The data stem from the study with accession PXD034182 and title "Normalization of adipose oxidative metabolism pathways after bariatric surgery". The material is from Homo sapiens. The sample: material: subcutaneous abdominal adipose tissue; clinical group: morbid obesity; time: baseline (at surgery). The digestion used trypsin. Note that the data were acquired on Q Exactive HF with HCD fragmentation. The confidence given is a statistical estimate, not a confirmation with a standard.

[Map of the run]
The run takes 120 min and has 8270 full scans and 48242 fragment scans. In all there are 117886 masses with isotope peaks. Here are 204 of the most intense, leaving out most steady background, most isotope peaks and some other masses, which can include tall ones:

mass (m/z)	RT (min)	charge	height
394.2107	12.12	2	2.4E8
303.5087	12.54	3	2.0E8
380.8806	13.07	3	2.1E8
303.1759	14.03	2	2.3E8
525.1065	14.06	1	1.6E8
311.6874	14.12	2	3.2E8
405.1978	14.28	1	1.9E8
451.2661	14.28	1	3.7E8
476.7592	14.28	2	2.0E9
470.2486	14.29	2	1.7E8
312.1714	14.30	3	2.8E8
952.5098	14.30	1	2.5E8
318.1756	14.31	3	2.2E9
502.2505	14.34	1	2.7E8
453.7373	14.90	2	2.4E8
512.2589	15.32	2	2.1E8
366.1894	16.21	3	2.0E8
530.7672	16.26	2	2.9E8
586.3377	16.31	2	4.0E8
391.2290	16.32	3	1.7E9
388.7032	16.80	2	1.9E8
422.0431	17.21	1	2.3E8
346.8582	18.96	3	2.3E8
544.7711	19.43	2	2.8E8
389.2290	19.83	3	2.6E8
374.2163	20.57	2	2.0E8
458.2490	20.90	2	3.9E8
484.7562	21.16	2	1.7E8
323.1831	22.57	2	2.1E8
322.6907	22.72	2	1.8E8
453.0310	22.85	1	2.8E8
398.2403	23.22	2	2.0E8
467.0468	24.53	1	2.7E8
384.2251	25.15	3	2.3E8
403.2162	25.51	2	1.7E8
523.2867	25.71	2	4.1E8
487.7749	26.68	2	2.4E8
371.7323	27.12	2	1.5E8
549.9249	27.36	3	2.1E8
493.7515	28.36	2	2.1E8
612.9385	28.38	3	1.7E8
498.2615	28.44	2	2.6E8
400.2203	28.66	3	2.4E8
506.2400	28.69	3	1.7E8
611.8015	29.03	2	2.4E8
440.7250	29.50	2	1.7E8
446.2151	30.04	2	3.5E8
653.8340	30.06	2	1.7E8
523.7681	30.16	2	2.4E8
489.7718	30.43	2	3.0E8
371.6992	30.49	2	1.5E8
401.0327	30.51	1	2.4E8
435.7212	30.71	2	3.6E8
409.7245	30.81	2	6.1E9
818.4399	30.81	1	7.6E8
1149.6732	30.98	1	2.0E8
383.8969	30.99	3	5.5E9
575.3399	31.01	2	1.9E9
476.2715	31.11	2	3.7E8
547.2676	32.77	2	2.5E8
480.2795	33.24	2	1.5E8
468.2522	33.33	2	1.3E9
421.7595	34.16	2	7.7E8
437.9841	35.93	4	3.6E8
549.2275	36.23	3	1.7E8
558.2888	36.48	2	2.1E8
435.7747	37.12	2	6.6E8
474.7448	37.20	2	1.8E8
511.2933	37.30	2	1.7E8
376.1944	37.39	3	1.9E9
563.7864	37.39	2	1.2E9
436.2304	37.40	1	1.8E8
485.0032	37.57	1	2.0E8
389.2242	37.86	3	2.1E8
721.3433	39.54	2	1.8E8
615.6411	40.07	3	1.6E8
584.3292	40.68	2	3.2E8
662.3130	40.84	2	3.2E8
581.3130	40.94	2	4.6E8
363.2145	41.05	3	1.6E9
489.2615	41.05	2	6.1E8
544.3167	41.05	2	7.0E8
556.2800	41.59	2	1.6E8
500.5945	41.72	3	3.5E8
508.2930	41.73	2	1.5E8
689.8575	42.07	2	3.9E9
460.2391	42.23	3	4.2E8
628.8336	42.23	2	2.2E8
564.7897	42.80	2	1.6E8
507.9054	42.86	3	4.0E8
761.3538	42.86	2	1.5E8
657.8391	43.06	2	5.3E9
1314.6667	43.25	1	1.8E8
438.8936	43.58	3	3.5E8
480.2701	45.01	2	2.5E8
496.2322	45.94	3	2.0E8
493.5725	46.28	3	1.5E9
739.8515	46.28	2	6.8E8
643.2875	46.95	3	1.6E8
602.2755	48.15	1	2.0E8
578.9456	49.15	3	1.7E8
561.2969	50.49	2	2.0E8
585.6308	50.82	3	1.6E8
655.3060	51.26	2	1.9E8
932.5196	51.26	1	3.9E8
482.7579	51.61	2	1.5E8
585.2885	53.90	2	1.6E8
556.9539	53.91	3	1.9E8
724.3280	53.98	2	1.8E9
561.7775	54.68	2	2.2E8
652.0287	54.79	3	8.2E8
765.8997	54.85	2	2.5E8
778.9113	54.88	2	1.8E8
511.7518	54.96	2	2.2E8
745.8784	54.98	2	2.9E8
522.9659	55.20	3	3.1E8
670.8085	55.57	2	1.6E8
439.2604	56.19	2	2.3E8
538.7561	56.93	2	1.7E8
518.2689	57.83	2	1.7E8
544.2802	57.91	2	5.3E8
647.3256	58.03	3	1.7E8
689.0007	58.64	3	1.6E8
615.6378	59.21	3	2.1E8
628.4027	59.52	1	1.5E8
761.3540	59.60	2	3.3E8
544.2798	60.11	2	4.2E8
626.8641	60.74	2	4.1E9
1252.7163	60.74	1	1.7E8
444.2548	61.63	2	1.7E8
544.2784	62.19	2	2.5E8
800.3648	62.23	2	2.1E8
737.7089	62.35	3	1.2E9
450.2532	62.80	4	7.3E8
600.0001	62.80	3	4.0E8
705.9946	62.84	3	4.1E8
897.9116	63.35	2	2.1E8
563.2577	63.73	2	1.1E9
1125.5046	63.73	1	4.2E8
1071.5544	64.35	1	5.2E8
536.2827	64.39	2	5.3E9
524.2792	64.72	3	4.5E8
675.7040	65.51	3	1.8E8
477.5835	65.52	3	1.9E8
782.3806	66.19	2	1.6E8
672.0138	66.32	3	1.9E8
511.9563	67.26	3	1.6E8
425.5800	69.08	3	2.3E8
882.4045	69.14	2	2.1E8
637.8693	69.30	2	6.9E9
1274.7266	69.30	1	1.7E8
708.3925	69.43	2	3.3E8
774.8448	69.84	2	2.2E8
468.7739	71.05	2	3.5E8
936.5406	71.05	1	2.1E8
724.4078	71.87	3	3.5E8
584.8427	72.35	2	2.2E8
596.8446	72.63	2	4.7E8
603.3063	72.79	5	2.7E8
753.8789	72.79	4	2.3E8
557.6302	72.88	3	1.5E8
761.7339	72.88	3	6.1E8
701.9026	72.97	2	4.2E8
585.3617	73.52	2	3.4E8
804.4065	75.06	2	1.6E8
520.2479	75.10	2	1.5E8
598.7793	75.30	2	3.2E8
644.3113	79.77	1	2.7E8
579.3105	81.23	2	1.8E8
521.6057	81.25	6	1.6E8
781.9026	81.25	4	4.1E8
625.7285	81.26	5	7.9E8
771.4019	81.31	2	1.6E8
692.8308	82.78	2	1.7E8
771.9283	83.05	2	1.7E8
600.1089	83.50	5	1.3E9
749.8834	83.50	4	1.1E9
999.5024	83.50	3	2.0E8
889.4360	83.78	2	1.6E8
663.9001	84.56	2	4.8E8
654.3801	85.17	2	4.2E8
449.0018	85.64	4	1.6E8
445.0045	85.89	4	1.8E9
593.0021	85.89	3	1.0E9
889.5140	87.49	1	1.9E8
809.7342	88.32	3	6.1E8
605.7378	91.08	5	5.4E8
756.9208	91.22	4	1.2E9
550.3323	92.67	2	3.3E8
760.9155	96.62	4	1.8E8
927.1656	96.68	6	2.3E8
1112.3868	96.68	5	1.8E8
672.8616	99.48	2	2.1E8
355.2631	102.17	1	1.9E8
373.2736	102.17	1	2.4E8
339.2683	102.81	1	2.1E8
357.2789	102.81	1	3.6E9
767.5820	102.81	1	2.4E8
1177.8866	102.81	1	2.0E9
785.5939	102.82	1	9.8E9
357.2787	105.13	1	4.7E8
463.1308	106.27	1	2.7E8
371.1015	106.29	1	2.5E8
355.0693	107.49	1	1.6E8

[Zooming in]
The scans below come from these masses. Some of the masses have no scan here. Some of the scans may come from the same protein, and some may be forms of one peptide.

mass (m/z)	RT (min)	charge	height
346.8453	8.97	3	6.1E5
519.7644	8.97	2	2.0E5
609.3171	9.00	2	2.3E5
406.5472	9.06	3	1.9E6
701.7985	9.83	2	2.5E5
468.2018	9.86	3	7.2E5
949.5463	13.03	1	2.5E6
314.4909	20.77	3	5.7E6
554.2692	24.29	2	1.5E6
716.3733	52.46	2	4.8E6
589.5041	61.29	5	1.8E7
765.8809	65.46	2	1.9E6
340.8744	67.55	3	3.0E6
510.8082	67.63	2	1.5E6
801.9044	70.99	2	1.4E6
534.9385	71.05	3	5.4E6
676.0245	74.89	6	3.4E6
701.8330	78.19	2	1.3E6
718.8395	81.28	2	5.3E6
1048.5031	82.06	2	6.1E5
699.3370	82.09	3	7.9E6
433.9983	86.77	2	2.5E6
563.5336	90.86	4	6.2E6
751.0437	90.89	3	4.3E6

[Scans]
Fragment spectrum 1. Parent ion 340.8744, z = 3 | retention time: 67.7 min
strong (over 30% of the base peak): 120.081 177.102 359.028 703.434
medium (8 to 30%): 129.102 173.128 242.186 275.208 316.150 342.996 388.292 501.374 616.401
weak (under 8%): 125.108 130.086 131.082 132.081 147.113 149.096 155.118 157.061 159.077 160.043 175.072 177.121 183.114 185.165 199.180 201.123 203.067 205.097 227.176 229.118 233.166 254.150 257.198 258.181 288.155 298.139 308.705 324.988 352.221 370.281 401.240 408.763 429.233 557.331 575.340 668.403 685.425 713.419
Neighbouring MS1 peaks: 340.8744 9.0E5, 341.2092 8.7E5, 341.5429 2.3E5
Assigned peaks: 147.113 -> y1 | 275.208 -> y2 | 388.292 -> y3 | 501.374 -> y4 | 616.401 -> y5 | 308.705 -> y5++ | 703.434 -> y6 | 352.221 -> y6++ | 408.763 -> y7++ | 205.097 -> b2 | 129.102 -> y1-H2O | 130.086 -> y1-NH3 | 257.198 -> y2-H2O | 258.181 -> y2-NH3 | 370.281 -> y3-H2O | 685.425 -> y6-H2O | 177.102 -> a2 | 173.128 -> internal-LS-CO | 175.072 -> internal-SD-CO | 183.114 -> internal-LS-H2O | 199.180 -> internal-LL-CO | 201.123 -> internal-LS | 203.067 -> internal-SD | 227.176 -> internal-LL | 229.118 -> internal-DL | 242.186 -> internal-LK | 298.139 -> internal-LSD-H2O | 316.150 -> internal-LSD | 429.233 -> internal-LSDL | 120.081 -> imm F
Match: GFLSDLLKK (0.99)

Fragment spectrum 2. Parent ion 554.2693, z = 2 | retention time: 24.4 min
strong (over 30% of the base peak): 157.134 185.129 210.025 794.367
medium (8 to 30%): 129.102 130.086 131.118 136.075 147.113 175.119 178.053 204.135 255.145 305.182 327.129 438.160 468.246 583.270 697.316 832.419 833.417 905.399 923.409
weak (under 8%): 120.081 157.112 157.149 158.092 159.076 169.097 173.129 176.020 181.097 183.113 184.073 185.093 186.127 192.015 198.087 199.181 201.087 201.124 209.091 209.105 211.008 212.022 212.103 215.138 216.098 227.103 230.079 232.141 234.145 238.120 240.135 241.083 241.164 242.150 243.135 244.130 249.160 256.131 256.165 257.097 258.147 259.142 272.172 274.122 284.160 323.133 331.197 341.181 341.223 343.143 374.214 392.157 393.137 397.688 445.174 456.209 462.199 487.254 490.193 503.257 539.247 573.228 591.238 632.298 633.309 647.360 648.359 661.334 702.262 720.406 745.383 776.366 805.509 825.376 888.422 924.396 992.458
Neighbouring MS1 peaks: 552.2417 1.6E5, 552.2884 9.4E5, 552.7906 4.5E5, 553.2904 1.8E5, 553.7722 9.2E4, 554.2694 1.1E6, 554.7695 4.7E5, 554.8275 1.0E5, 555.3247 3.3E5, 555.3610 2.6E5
Assigned peaks: 147.113 -> y1 | 204.135 -> y2 | 305.182 -> y3 | 468.246 -> y4 | 583.270 -> y5 | 697.316 -> y6 | 794.367 -> y7 | 397.688 -> y7++ | 923.409 -> y8 | 185.129 -> b2 | 129.102 -> y1-H2O | 130.086 -> y1-NH3 | 905.399 -> y8-H2O | 157.134 -> a2 | 159.076 -> internal-TG | 209.091 -> internal-EP-H2O | 212.103 -> internal-PN | 215.138 -> internal-IE-CO | 227.103 -> internal-EP | 230.079 -> internal-ND | 243.135 -> internal-IE | 327.129 -> internal-PND | 490.193 -> internal-PNDY | 591.238 -> internal-PNDYT | 136.075 -> imm Y
Match: AIEPNDYTGK (0.99)

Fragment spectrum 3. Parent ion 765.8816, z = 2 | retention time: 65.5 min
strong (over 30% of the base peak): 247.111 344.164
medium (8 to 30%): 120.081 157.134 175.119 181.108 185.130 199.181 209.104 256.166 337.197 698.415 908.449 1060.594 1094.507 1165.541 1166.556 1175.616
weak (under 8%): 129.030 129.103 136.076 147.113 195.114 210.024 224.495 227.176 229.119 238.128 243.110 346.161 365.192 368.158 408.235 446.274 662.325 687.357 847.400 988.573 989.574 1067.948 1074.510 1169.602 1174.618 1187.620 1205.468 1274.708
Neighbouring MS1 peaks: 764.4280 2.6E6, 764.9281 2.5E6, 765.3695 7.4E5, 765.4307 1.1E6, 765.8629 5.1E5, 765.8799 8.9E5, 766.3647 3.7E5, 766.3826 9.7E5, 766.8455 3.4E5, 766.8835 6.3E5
Assigned peaks: 247.111 -> y2 | 344.164 -> y3 | 698.415 -> b6 | 1187.620 -> b10 | 1169.602 -> b10-H2O
Match: KDLEIVLC[+57.0215]SEPPM (0.90)

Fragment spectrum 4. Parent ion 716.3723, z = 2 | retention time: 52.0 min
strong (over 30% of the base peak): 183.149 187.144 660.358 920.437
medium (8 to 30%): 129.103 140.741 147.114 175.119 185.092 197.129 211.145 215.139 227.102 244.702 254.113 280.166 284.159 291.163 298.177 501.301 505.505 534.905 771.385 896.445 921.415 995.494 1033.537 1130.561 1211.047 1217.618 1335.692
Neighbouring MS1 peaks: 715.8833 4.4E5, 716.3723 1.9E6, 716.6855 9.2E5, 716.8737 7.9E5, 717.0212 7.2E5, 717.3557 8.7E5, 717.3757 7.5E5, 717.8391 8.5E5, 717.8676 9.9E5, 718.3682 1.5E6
Assigned peaks: 147.114 -> y1 | 660.358 -> y6 | 920.437 -> y8 | 1033.537 -> y9 | 1130.561 -> y10 | 1217.618 -> y11 | 215.139 -> b2 | 129.103 -> y1-H2O | 771.385 -> y7-H2O | 197.129 -> b2-H2O | 284.159 -> b3-H2O | 187.144 -> a2 | 183.149 -> internal-PL-CO | 185.092 -> internal-SP | 211.145 -> internal-PL | 227.102 -> internal-EP | 280.166 -> internal-SPL-H2O | 298.177 -> internal-SPL
Match: ITSPLMEPSSIEK (0.99)

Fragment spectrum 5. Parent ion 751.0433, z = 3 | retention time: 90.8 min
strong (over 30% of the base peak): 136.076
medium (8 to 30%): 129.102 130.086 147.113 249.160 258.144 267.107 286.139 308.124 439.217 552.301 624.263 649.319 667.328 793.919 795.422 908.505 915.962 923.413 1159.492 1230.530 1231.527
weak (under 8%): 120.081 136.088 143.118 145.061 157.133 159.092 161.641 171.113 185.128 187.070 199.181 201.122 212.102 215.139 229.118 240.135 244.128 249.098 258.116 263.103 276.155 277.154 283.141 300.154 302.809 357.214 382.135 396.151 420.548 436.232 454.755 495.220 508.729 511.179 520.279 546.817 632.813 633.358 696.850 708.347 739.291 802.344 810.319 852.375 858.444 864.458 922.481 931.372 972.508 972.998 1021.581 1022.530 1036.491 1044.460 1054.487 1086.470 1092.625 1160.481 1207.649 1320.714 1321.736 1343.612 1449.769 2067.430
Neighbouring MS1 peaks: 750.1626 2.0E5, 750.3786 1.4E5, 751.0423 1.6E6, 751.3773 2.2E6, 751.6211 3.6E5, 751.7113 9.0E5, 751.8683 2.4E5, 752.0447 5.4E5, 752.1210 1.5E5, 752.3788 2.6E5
Assigned peaks: 147.113 -> y1 | 276.155 -> y2 | 439.217 -> y3 | 552.301 -> y4 | 667.328 -> y5 | 795.422 -> y6 | 908.505 -> y7 | 454.755 -> y7++ | 1021.581 -> y8 | 1092.625 -> y9 | 546.817 -> y9++ | 1207.649 -> y10 | 1449.769 -> y12 | 793.919 -> y13++ | 858.444 -> y14++ | 915.962 -> y15++ | 972.508 -> y16++ | 145.061 -> b2 | 308.124 -> b3 | 802.344 -> b7 | 931.372 -> b8 | 1044.460 -> b9 | 1159.492 -> b10 | 1230.530 -> b11 | 1343.612 -> b12 | 129.102 -> y1-H2O | 130.086 -> y1-NH3 | 258.144 -> y2-H2O | 649.319 -> y5-H2O | 157.133 -> internal-AL-CO | 185.128 -> internal-AL | 187.070 -> internal-DA | 201.122 -> internal-ID-CO | 229.118 -> internal-ID | 244.128 -> internal-KD | 249.098 -> internal-EH-H2O | 249.160 -> internal-YI-CO | 267.107 -> internal-EH | 277.154 -> internal-YI | 300.154 -> internal-LDA | 357.214 -> internal-LKD | 382.135 -> internal-DEH | 396.151 -> internal-EHE | 495.220 -> internal-IDEH | 511.179 -> internal-DEHE | 520.279 -> internal-KDLY | 136.076 -> imm Y | 1231.527 -> b11 isotope
Match: SGYIDEHELDALLKDLYEK (0.99)

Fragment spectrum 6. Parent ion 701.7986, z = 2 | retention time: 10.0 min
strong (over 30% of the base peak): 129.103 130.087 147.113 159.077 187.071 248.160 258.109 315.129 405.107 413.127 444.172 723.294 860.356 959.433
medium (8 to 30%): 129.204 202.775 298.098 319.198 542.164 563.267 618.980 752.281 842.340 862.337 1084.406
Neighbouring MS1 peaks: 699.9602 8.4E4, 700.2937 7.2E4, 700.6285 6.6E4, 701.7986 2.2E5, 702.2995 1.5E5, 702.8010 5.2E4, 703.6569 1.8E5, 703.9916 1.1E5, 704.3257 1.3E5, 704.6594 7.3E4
Assigned peaks: 147.113 -> y1 | 248.160 -> y2 | 319.198 -> y3 | 563.267 -> y5 | 723.294 -> y6 | 860.356 -> y7 | 959.433 -> y8 | 187.071 -> b2 | 315.129 -> b3 | 444.172 -> b4 | 1084.406 -> b9 | 129.103 -> y1-H2O | 130.087 -> y1-NH3 | 842.340 -> y7-H2O | 159.077 -> a2 | 258.109 -> internal-QE | 298.098 -> internal-HC[+57.0215] | 405.107 -> internal-C[+57.0215]DE | 413.127 -> internal-HC[+57.0215]D | 542.164 -> internal-HC[+57.0215]DE
Match: DAQEVHC[+57.0215]DEATK (0.99)

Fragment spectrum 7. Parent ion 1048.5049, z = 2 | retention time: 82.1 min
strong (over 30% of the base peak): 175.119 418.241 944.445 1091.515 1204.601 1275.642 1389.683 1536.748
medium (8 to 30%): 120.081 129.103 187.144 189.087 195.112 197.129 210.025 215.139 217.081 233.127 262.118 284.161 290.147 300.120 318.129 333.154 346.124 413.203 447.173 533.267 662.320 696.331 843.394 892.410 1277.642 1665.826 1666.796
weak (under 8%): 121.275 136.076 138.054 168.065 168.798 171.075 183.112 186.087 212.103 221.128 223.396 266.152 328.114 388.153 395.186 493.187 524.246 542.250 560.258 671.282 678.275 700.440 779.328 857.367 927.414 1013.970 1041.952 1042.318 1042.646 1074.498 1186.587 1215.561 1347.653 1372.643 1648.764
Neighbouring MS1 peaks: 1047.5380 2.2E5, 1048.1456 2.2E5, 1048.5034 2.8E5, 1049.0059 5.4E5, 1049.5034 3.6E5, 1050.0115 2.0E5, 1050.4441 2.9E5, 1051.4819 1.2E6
Assigned peaks: 175.119 -> y1 | 290.147 -> y2 | 418.241 -> y3 | 533.267 -> y4 | 696.331 -> y5 | 843.394 -> y6 | 944.445 -> y7 | 1091.515 -> y8 | 1204.601 -> y9 | 1275.642 -> y10 | 1389.683 -> y11 | 1536.748 -> y12 | 215.139 -> b2 | 560.258 -> b5 | 892.410 -> b8 | 927.414 -> y7-NH3 | 1074.498 -> y8-NH3 | 1186.587 -> y9-H2O | 1372.643 -> y11-NH3 | 1648.764 -> y13-NH3 | 197.129 -> b2-H2O | 284.161 -> b3-H2O | 413.203 -> b4-H2O | 542.250 -> b5-H2O | 187.144 -> a2 | 171.075 -> internal-TS-H2O | 186.087 -> internal-NA | 189.087 -> internal-TS | 217.081 -> internal-SE | 262.118 -> internal-FN | 300.120 -> internal-TSE-H2O | 318.129 -> internal-TSE | 328.114 -> internal-SEE-H2O | 333.154 -> internal-FNA | 346.124 -> internal-SEE | 447.173 -> internal-TSEE | 120.081 -> imm F | 136.076 -> imm Y
Match: LTSEEFNAIFTFYDKDR (0.99)

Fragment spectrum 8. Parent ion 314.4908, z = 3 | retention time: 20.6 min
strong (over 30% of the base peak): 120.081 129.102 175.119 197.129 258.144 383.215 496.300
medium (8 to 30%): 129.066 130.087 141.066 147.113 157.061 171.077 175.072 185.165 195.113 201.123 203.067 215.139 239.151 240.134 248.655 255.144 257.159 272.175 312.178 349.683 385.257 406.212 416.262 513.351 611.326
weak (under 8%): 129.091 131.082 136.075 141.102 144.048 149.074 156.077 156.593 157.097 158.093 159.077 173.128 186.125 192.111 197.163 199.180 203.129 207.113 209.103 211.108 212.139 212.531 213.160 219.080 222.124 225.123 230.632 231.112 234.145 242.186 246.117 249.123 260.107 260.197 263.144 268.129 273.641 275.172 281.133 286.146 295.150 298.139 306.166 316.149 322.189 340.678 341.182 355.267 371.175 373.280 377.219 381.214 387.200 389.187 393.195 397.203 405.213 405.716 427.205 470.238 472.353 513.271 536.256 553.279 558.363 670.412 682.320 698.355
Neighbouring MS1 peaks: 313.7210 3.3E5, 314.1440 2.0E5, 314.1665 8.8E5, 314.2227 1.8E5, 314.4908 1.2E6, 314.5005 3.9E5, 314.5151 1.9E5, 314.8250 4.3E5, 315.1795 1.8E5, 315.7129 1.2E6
Assigned peaks: 147.113 -> y1 | 275.172 -> y2 | 406.212 -> y3 | 553.279 -> y4 | 682.320 -> y5 | 405.716 -> y6++ | 389.187 -> b3 | 536.256 -> b4 | 129.102 -> y1-H2O | 130.087 -> y1-NH3 | 257.159 -> y2-H2O | 258.144 -> y2-NH3 | 397.203 -> y6-NH3++ | 371.175 -> b3-H2O | 120.081 -> imm F
Match: MKEFMQK (0.99)
Probable second peptide in the scan: ELSDIAHR, charge 3, m/z 314.17; its peaks: 175.119 -> y1 | 312.178 -> y2 | 383.215 -> y3 | 496.300 -> y4 | 611.326 -> y5 | 698.355 -> y6

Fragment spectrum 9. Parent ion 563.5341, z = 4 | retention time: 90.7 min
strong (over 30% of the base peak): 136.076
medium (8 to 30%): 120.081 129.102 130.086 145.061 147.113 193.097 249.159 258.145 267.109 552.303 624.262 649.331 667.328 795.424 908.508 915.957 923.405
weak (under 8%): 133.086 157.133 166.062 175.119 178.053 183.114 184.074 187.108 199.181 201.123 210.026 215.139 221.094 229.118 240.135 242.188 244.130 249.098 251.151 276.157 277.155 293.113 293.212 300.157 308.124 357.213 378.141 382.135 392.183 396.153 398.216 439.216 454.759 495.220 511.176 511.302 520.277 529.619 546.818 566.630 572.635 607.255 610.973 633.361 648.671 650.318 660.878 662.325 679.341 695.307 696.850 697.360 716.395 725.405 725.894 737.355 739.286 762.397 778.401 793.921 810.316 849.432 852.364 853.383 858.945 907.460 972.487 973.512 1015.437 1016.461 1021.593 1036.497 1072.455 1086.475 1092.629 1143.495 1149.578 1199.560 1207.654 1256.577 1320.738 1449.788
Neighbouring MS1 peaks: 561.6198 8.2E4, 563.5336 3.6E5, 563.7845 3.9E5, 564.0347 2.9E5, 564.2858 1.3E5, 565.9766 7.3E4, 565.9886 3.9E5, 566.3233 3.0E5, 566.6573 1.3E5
The same neutral mass as scan 5, in a different charge state and at about the same time. Recurring here: that scan's y8, y9, y9++, y10, y12, y13++, y15++ and y16++.
Assigned peaks: 147.113 -> y1 | 276.157 -> y2 | 439.216 -> y3 | 552.303 -> y4 | 667.328 -> y5 | 795.424 -> y6 | 398.216 -> y6++ | 908.508 -> y7 | 454.759 -> y7++ | 1021.593 -> y8 | 511.302 -> y8++ | 1092.629 -> y9 | 546.818 -> y9++ | 1207.654 -> y10 | 1320.738 -> y11 | 660.878 -> y11++ | 1449.788 -> y12 | 725.405 -> y12++ | 793.921 -> y13++ | 529.619 -> y13+++ | 572.635 -> y14+++ | 915.957 -> y15++ | 610.973 -> y15+++ | 972.487 -> y16++ | 648.671 -> y16+++ | 145.061 -> b2 | 308.124 -> b3 | 129.102 -> y1-H2O | 130.086 -> y1-NH3 | 258.145 -> y2-H2O | 778.401 -> y6-NH3 | 716.395 -> y12-H2O++ | 849.432 -> y14-H2O++ | 907.460 -> y15-NH3++ | 193.097 -> internal-GY-CO | 201.123 -> internal-ID-CO | 221.094 -> internal-GY | 229.118 -> internal-ID | 242.188 -> internal-LK | 244.130 -> internal-KD | 249.098 -> internal-EH-H2O | 249.159 -> internal-YI-CO | 267.109 -> internal-EH | 277.155 -> internal-YI | 293.113 -> internal-YE | 300.157 -> internal-LDA | 357.213 -> internal-LKD | 378.141 -> internal-EHE-H2O | 382.135 -> internal-DEH | 392.183 -> internal-YID | 396.153 -> internal-EHE | 495.220 -> internal-IDEH | 511.176 -> internal-DEHE | 520.277 -> internal-KDLY | 136.076 -> imm Y
Match: SGYIDEHELDALLKDLYEK (0.99)

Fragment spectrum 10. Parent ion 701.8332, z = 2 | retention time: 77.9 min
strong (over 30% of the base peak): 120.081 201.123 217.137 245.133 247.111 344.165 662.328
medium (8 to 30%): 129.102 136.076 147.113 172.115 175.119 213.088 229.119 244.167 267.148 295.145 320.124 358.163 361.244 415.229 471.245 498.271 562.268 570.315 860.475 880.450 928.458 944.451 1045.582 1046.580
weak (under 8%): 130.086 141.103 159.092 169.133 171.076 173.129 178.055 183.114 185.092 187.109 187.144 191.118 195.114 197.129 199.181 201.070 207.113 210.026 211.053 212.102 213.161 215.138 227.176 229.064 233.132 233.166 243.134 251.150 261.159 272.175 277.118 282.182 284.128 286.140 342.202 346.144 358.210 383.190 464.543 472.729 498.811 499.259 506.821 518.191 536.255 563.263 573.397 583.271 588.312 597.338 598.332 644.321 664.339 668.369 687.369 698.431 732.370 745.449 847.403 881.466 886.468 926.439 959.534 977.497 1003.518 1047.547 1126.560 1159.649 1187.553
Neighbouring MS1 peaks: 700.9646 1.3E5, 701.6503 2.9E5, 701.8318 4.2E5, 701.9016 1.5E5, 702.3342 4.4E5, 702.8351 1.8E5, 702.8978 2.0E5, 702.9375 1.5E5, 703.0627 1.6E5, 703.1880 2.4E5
Against scan 3, this peptide measures about 128.10 Da lighter. Recurring here: scan 3's y2 and y3. Moved by the same mass: that scan's b6 to 570.315 (b5 here).
Assigned peaks: 247.111 -> y2 | 344.165 -> y3 | 229.119 -> b2 | 358.163 -> b3 | 471.245 -> b4 | 570.315 -> b5 | 201.123 -> a2 | 342.202 -> internal-EIV
Match: DLEIVLC[+57.0215]SEPPM (0.99)

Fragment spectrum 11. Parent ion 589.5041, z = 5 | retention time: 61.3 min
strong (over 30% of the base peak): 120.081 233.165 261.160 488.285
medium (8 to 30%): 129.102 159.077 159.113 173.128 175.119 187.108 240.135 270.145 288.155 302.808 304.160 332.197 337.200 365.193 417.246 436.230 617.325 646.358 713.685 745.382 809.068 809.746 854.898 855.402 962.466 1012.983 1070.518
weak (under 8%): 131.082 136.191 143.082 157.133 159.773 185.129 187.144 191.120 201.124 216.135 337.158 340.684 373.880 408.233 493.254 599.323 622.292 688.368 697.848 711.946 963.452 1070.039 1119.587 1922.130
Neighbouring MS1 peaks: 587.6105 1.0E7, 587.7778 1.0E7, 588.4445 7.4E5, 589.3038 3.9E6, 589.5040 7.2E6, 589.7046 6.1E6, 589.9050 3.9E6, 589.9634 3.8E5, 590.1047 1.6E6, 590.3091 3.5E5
Assigned peaks: no assignments
Match: none found

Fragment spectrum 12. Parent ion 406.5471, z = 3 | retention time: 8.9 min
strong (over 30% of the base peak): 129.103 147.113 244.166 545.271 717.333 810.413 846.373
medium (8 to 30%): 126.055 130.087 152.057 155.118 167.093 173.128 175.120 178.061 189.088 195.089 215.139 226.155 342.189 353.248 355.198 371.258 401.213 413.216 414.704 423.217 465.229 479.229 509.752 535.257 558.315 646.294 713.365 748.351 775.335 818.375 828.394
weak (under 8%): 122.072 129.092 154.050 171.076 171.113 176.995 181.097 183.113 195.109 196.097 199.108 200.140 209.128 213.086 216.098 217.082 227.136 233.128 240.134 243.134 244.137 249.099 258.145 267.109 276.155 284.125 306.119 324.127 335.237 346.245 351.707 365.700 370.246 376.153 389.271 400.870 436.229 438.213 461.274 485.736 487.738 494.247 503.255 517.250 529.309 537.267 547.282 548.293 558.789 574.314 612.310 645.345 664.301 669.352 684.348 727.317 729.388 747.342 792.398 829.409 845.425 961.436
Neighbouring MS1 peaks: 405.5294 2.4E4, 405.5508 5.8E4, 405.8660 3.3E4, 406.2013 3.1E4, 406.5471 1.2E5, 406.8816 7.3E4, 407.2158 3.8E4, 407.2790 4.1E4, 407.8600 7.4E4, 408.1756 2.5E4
Assigned peaks: 147.113 -> y1 | 244.166 -> y2 | 748.351 -> y6 | 509.752 -> y8++ | 545.271 -> y9++ | 200.140 -> b2 | 365.700 -> b6++ | 845.425 -> b7 | 423.217 -> b7++ | 487.738 -> b8++ | 129.103 -> y1-H2O | 130.087 -> y1-NH3 | 226.155 -> y2-H2O | 227.136 -> y2-NH3 | 355.198 -> y3-H2O | 183.113 -> b2-NH3 | 828.394 -> b7-NH3 | 414.704 -> b7-NH3++ | 479.229 -> b8-NH3++ | 400.870 -> precursor-NH3+++ | 342.189 -> internal-ANR | 376.153 -> internal-PYD
Match: KANRPYDEPK (0.99)

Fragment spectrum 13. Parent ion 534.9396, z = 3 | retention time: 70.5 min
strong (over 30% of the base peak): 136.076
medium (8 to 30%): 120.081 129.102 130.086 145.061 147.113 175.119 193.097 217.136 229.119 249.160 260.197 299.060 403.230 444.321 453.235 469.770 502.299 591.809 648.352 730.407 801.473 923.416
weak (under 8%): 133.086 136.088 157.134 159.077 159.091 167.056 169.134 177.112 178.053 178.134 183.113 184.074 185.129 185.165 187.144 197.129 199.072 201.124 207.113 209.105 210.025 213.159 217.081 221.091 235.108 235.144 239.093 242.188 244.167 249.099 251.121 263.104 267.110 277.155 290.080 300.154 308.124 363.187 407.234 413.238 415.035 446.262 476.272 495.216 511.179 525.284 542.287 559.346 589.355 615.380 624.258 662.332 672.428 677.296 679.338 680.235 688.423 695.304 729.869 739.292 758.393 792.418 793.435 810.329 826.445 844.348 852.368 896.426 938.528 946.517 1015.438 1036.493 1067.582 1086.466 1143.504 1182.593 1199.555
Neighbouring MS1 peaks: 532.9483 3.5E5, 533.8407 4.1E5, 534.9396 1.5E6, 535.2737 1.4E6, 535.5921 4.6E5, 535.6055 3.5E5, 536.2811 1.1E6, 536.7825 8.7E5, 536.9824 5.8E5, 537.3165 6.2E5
Compared with scan 9, this peptide measures about 648.31 Da lighter. Recurring here: scan 9's b2, b3 and y1. Moved by the same mass, divided by the ion's charge: scan 9's y7 to 260.197 (y2 here), y8++ to 187.144 (y3++ here), y9 to 444.321 (y4 here), y10 to 559.346 (y5 here), y11 to 672.428 (y6 here).
Assigned peaks: 147.113 -> y1 | 260.197 -> y2 | 187.144 -> y3++ | 444.321 -> y4 | 559.346 -> y5 | 672.428 -> y6 | 801.473 -> y7 | 938.528 -> y8 | 469.770 -> y8++ | 1067.582 -> y9 | 1182.593 -> y10 | 591.809 -> y10++ | 648.352 -> y11++ | 729.869 -> y12++ | 758.393 -> y13++ | 145.061 -> b2 | 308.124 -> b3 | 129.102 -> y1-H2O | 130.086 -> y1-NH3 | 242.188 -> y2-H2O | 525.284 -> y9-H2O++ | 300.154 -> internal-LDA | 413.238 -> internal-LDAL | 495.216 -> internal-IDEH | 511.179 -> internal-DEHE | 136.076 -> imm Y
Match: SGYIDEHELDALLK (0.99)

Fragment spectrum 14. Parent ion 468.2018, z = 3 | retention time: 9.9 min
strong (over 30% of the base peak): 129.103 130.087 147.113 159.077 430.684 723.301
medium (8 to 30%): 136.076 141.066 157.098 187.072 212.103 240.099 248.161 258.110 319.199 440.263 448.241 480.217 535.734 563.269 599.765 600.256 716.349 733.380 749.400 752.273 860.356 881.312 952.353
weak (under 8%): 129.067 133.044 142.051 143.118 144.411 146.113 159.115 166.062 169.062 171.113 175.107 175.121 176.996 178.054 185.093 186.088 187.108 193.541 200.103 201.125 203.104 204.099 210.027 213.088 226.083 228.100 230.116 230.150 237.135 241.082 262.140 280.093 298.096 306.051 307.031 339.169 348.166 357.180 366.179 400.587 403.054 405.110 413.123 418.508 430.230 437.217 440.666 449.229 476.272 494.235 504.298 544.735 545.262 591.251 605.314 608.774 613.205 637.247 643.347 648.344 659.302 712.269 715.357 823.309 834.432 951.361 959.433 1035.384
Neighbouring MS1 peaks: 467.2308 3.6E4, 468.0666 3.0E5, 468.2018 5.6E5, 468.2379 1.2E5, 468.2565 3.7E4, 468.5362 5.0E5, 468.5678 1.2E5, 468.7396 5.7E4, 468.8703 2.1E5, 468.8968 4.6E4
Same neutral mass as scan 6, in a different charge state and at about the same time. Recurring here: scan 6's b2, y1, y2, y3, y5, y6, y7 and y8.
Assigned peaks: 147.113 -> y1 | 248.161 -> y2 | 319.199 -> y3 | 448.241 -> y4 | 563.269 -> y5 | 723.301 -> y6 | 860.356 -> y7 | 430.684 -> y7++ | 959.433 -> y8 | 480.217 -> y8++ | 544.735 -> y9++ | 608.774 -> y10++ | 187.072 -> b2 | 129.103 -> y1-H2O | 130.087 -> y1-NH3 | 230.150 -> y2-H2O | 430.230 -> y4-H2O | 545.262 -> y5-H2O | 535.734 -> y9-H2O++ | 599.765 -> y10-H2O++ | 600.256 -> y10-NH3++ | 169.062 -> b2-H2O | 823.309 -> b7-NH3 | 159.077 -> a2 | 200.103 -> internal-AQ | 230.116 -> internal-QE-CO | 237.135 -> internal-VH | 240.099 -> internal-QE-H2O | 258.110 -> internal-QE | 298.096 -> internal-HC[+57.0215] | 339.169 -> internal-QEV-H2O | 348.166 -> internal-EVH-H2O | 357.180 -> internal-QEV | 366.179 -> internal-EVH | 405.110 -> internal-C[+57.0215]DE | 413.123 -> internal-HC[+57.0215]D | 494.235 -> internal-QEVH | 133.044 -> imm C(cam)
Match: DAQEVHC[+57.0215]DEATK (0.99)

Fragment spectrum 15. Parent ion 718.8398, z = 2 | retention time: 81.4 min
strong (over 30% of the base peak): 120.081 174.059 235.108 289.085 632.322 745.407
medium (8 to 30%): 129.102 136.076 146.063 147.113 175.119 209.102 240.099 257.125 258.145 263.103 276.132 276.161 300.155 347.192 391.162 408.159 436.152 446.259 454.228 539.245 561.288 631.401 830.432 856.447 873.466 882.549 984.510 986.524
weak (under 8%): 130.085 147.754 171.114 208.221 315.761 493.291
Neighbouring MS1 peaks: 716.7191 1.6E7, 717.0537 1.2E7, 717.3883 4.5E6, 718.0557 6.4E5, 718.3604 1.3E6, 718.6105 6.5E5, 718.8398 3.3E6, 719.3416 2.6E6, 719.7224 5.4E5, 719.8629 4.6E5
Assigned peaks: 147.113 -> y1 | 347.192 -> y3 | 446.259 -> y4 | 561.288 -> y5 | 632.322 -> y6 | 745.407 -> y7 | 873.466 -> y8 | 174.059 -> b1 | 289.085 -> b2 | 436.152 -> b3 | 129.102 -> y1-H2O | 130.085 -> y1-NH3 | 258.145 -> y2-H2O | 856.447 -> y8-NH3 | 984.510 -> y9-NH3 | 146.063 -> a1 | 408.159 -> a3 | 171.114 -> internal-VA | 235.108 -> internal-DF-CO | 257.125 -> internal-QQ | 263.103 -> internal-DF | 276.132 -> internal-FQ | 300.155 -> internal-LAD | 391.162 -> internal-DFQ | 120.081 -> imm F
Match: [+42.0106]-MDFQQLADVAEK (0.99)

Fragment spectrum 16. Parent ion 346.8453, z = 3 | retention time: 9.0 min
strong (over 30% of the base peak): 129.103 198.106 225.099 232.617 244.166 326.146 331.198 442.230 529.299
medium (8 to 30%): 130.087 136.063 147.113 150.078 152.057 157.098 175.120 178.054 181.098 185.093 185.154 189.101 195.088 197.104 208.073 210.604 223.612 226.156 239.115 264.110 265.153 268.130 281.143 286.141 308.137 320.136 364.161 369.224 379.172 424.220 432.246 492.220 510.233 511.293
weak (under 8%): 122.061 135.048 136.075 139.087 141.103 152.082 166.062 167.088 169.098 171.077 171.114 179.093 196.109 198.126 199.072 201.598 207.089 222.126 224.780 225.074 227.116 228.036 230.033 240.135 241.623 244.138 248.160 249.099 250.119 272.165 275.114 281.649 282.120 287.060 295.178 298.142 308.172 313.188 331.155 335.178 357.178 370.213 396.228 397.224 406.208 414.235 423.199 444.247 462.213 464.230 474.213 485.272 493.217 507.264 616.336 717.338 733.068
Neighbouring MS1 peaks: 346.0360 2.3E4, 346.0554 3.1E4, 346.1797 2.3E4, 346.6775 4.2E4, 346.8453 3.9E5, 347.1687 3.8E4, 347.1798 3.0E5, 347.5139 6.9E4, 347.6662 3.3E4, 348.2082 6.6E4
Assigned peaks: 147.113 -> y1 | 244.166 -> y2 | 331.198 -> y3 | 432.246 -> y4 | 529.299 -> y5 | 265.153 -> y5++ | 616.336 -> y6 | 225.099 -> b2 | 326.146 -> b3 | 423.199 -> b4 | 510.233 -> b5 | 129.103 -> y1-H2O | 130.087 -> y1-NH3 | 226.156 -> y2-H2O | 313.188 -> y3-H2O | 157.098 -> y3-H2O++ | 414.235 -> y4-H2O | 511.293 -> y5-H2O | 207.089 -> b2-H2O | 308.137 -> b3-H2O | 492.220 -> b5-H2O | 197.104 -> a2 | 185.093 -> internal-PS | 239.115 -> internal-HT | 268.130 -> internal-TPS-H2O | 286.141 -> internal-TPS
Match: SHTPSPTSPK (0.99)

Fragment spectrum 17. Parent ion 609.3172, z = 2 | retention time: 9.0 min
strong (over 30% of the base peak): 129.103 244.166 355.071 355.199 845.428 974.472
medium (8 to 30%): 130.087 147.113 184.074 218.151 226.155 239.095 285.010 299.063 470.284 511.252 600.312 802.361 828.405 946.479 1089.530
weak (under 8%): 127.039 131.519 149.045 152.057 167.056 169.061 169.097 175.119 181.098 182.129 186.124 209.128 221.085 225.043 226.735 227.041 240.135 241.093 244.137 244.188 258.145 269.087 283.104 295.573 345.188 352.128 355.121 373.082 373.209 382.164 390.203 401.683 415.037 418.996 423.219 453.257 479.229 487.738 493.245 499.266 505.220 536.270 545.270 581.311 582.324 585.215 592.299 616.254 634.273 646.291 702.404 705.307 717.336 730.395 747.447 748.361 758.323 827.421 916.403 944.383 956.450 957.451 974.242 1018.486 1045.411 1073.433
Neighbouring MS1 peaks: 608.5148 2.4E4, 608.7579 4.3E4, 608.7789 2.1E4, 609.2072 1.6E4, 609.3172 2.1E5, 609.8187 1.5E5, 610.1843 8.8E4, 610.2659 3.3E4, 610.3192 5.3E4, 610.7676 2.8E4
The same neutral mass as scan 12, in a different charge state and at about the same time. Shared peaks include scan 12's b7, b7++, b8++, y1, y2 and y9++.
Assigned peaks: 147.113 -> y1 | 244.166 -> y2 | 373.209 -> y3 | 1089.530 -> y9 | 545.270 -> y9++ | 470.284 -> b4 | 730.395 -> b6 | 845.428 -> b7 | 423.219 -> b7++ | 974.472 -> b8 | 487.738 -> b8++ | 536.270 -> b9++ | 129.103 -> y1-H2O | 130.087 -> y1-NH3 | 226.155 -> y2-H2O | 355.199 -> y3-H2O | 634.273 -> y5-NH3 | 182.129 -> b2-H2O | 453.257 -> b4-NH3 | 827.421 -> b7-H2O | 828.405 -> b7-NH3 | 957.451 -> b8-NH3 | 479.229 -> b8-NH3++ | 702.404 -> a6 | 946.479 -> a8 | 600.312 -> precursor-H2O++
Match: KANRPYDEPK (0.99)

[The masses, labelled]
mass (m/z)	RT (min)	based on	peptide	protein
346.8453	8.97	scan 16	SHTPSPTSPK	CAP2
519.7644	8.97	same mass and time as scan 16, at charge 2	SHTPSPTSPK	CAP2
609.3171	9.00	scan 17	KANRPYDEPK	CALB2
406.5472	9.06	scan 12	KANRPYDEPK	CALB2
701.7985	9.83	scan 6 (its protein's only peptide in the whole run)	DAQEVHC[+57.0215]DEATK	BTD (rests on one peptide)
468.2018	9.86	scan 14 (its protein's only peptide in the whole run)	DAQEVHC[+57.0215]DEATK	BTD (rests on one peptide)
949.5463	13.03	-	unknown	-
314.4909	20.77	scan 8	MKEFMQK	CALB2
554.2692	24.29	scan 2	AIEPNDYTGK	GGCT
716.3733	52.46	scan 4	ITSPLMEPSSIEK	PSMA5
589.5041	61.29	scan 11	unknown	-
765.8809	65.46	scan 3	KDLEIVLC[+57.0215]SEPPM	CALB2
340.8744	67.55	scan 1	GFLSDLLKK	CALB2
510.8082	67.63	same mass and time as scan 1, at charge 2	GFLSDLLKK	CALB2
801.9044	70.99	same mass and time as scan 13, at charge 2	SGYIDEHELDALLK	CALB2
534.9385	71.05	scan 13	SGYIDEHELDALLK	CALB2
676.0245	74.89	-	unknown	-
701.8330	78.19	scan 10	DLEIVLC[+57.0215]SEPPM	CALB2
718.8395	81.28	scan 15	[+42.0106]-MDFQQLADVAEK	MTURN
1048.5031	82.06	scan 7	LTSEEFNAIFTFYDKDR	CALB2
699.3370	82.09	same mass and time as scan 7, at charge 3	LTSEEFNAIFTFYDKDR	CALB2
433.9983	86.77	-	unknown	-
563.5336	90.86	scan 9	SGYIDEHELDALLKDLYEK	CALB2
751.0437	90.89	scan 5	SGYIDEHELDALLKDLYEK	CALB2

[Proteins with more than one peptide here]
- Scans 1, 3, 5, 7, 8, 9, 10, 12, 13 and 17: 8 peptides of Calretinin (CALB2, P22676). These scans cover residues 68-74, 134-151, 195-230 and 259-271 of its 271 residues.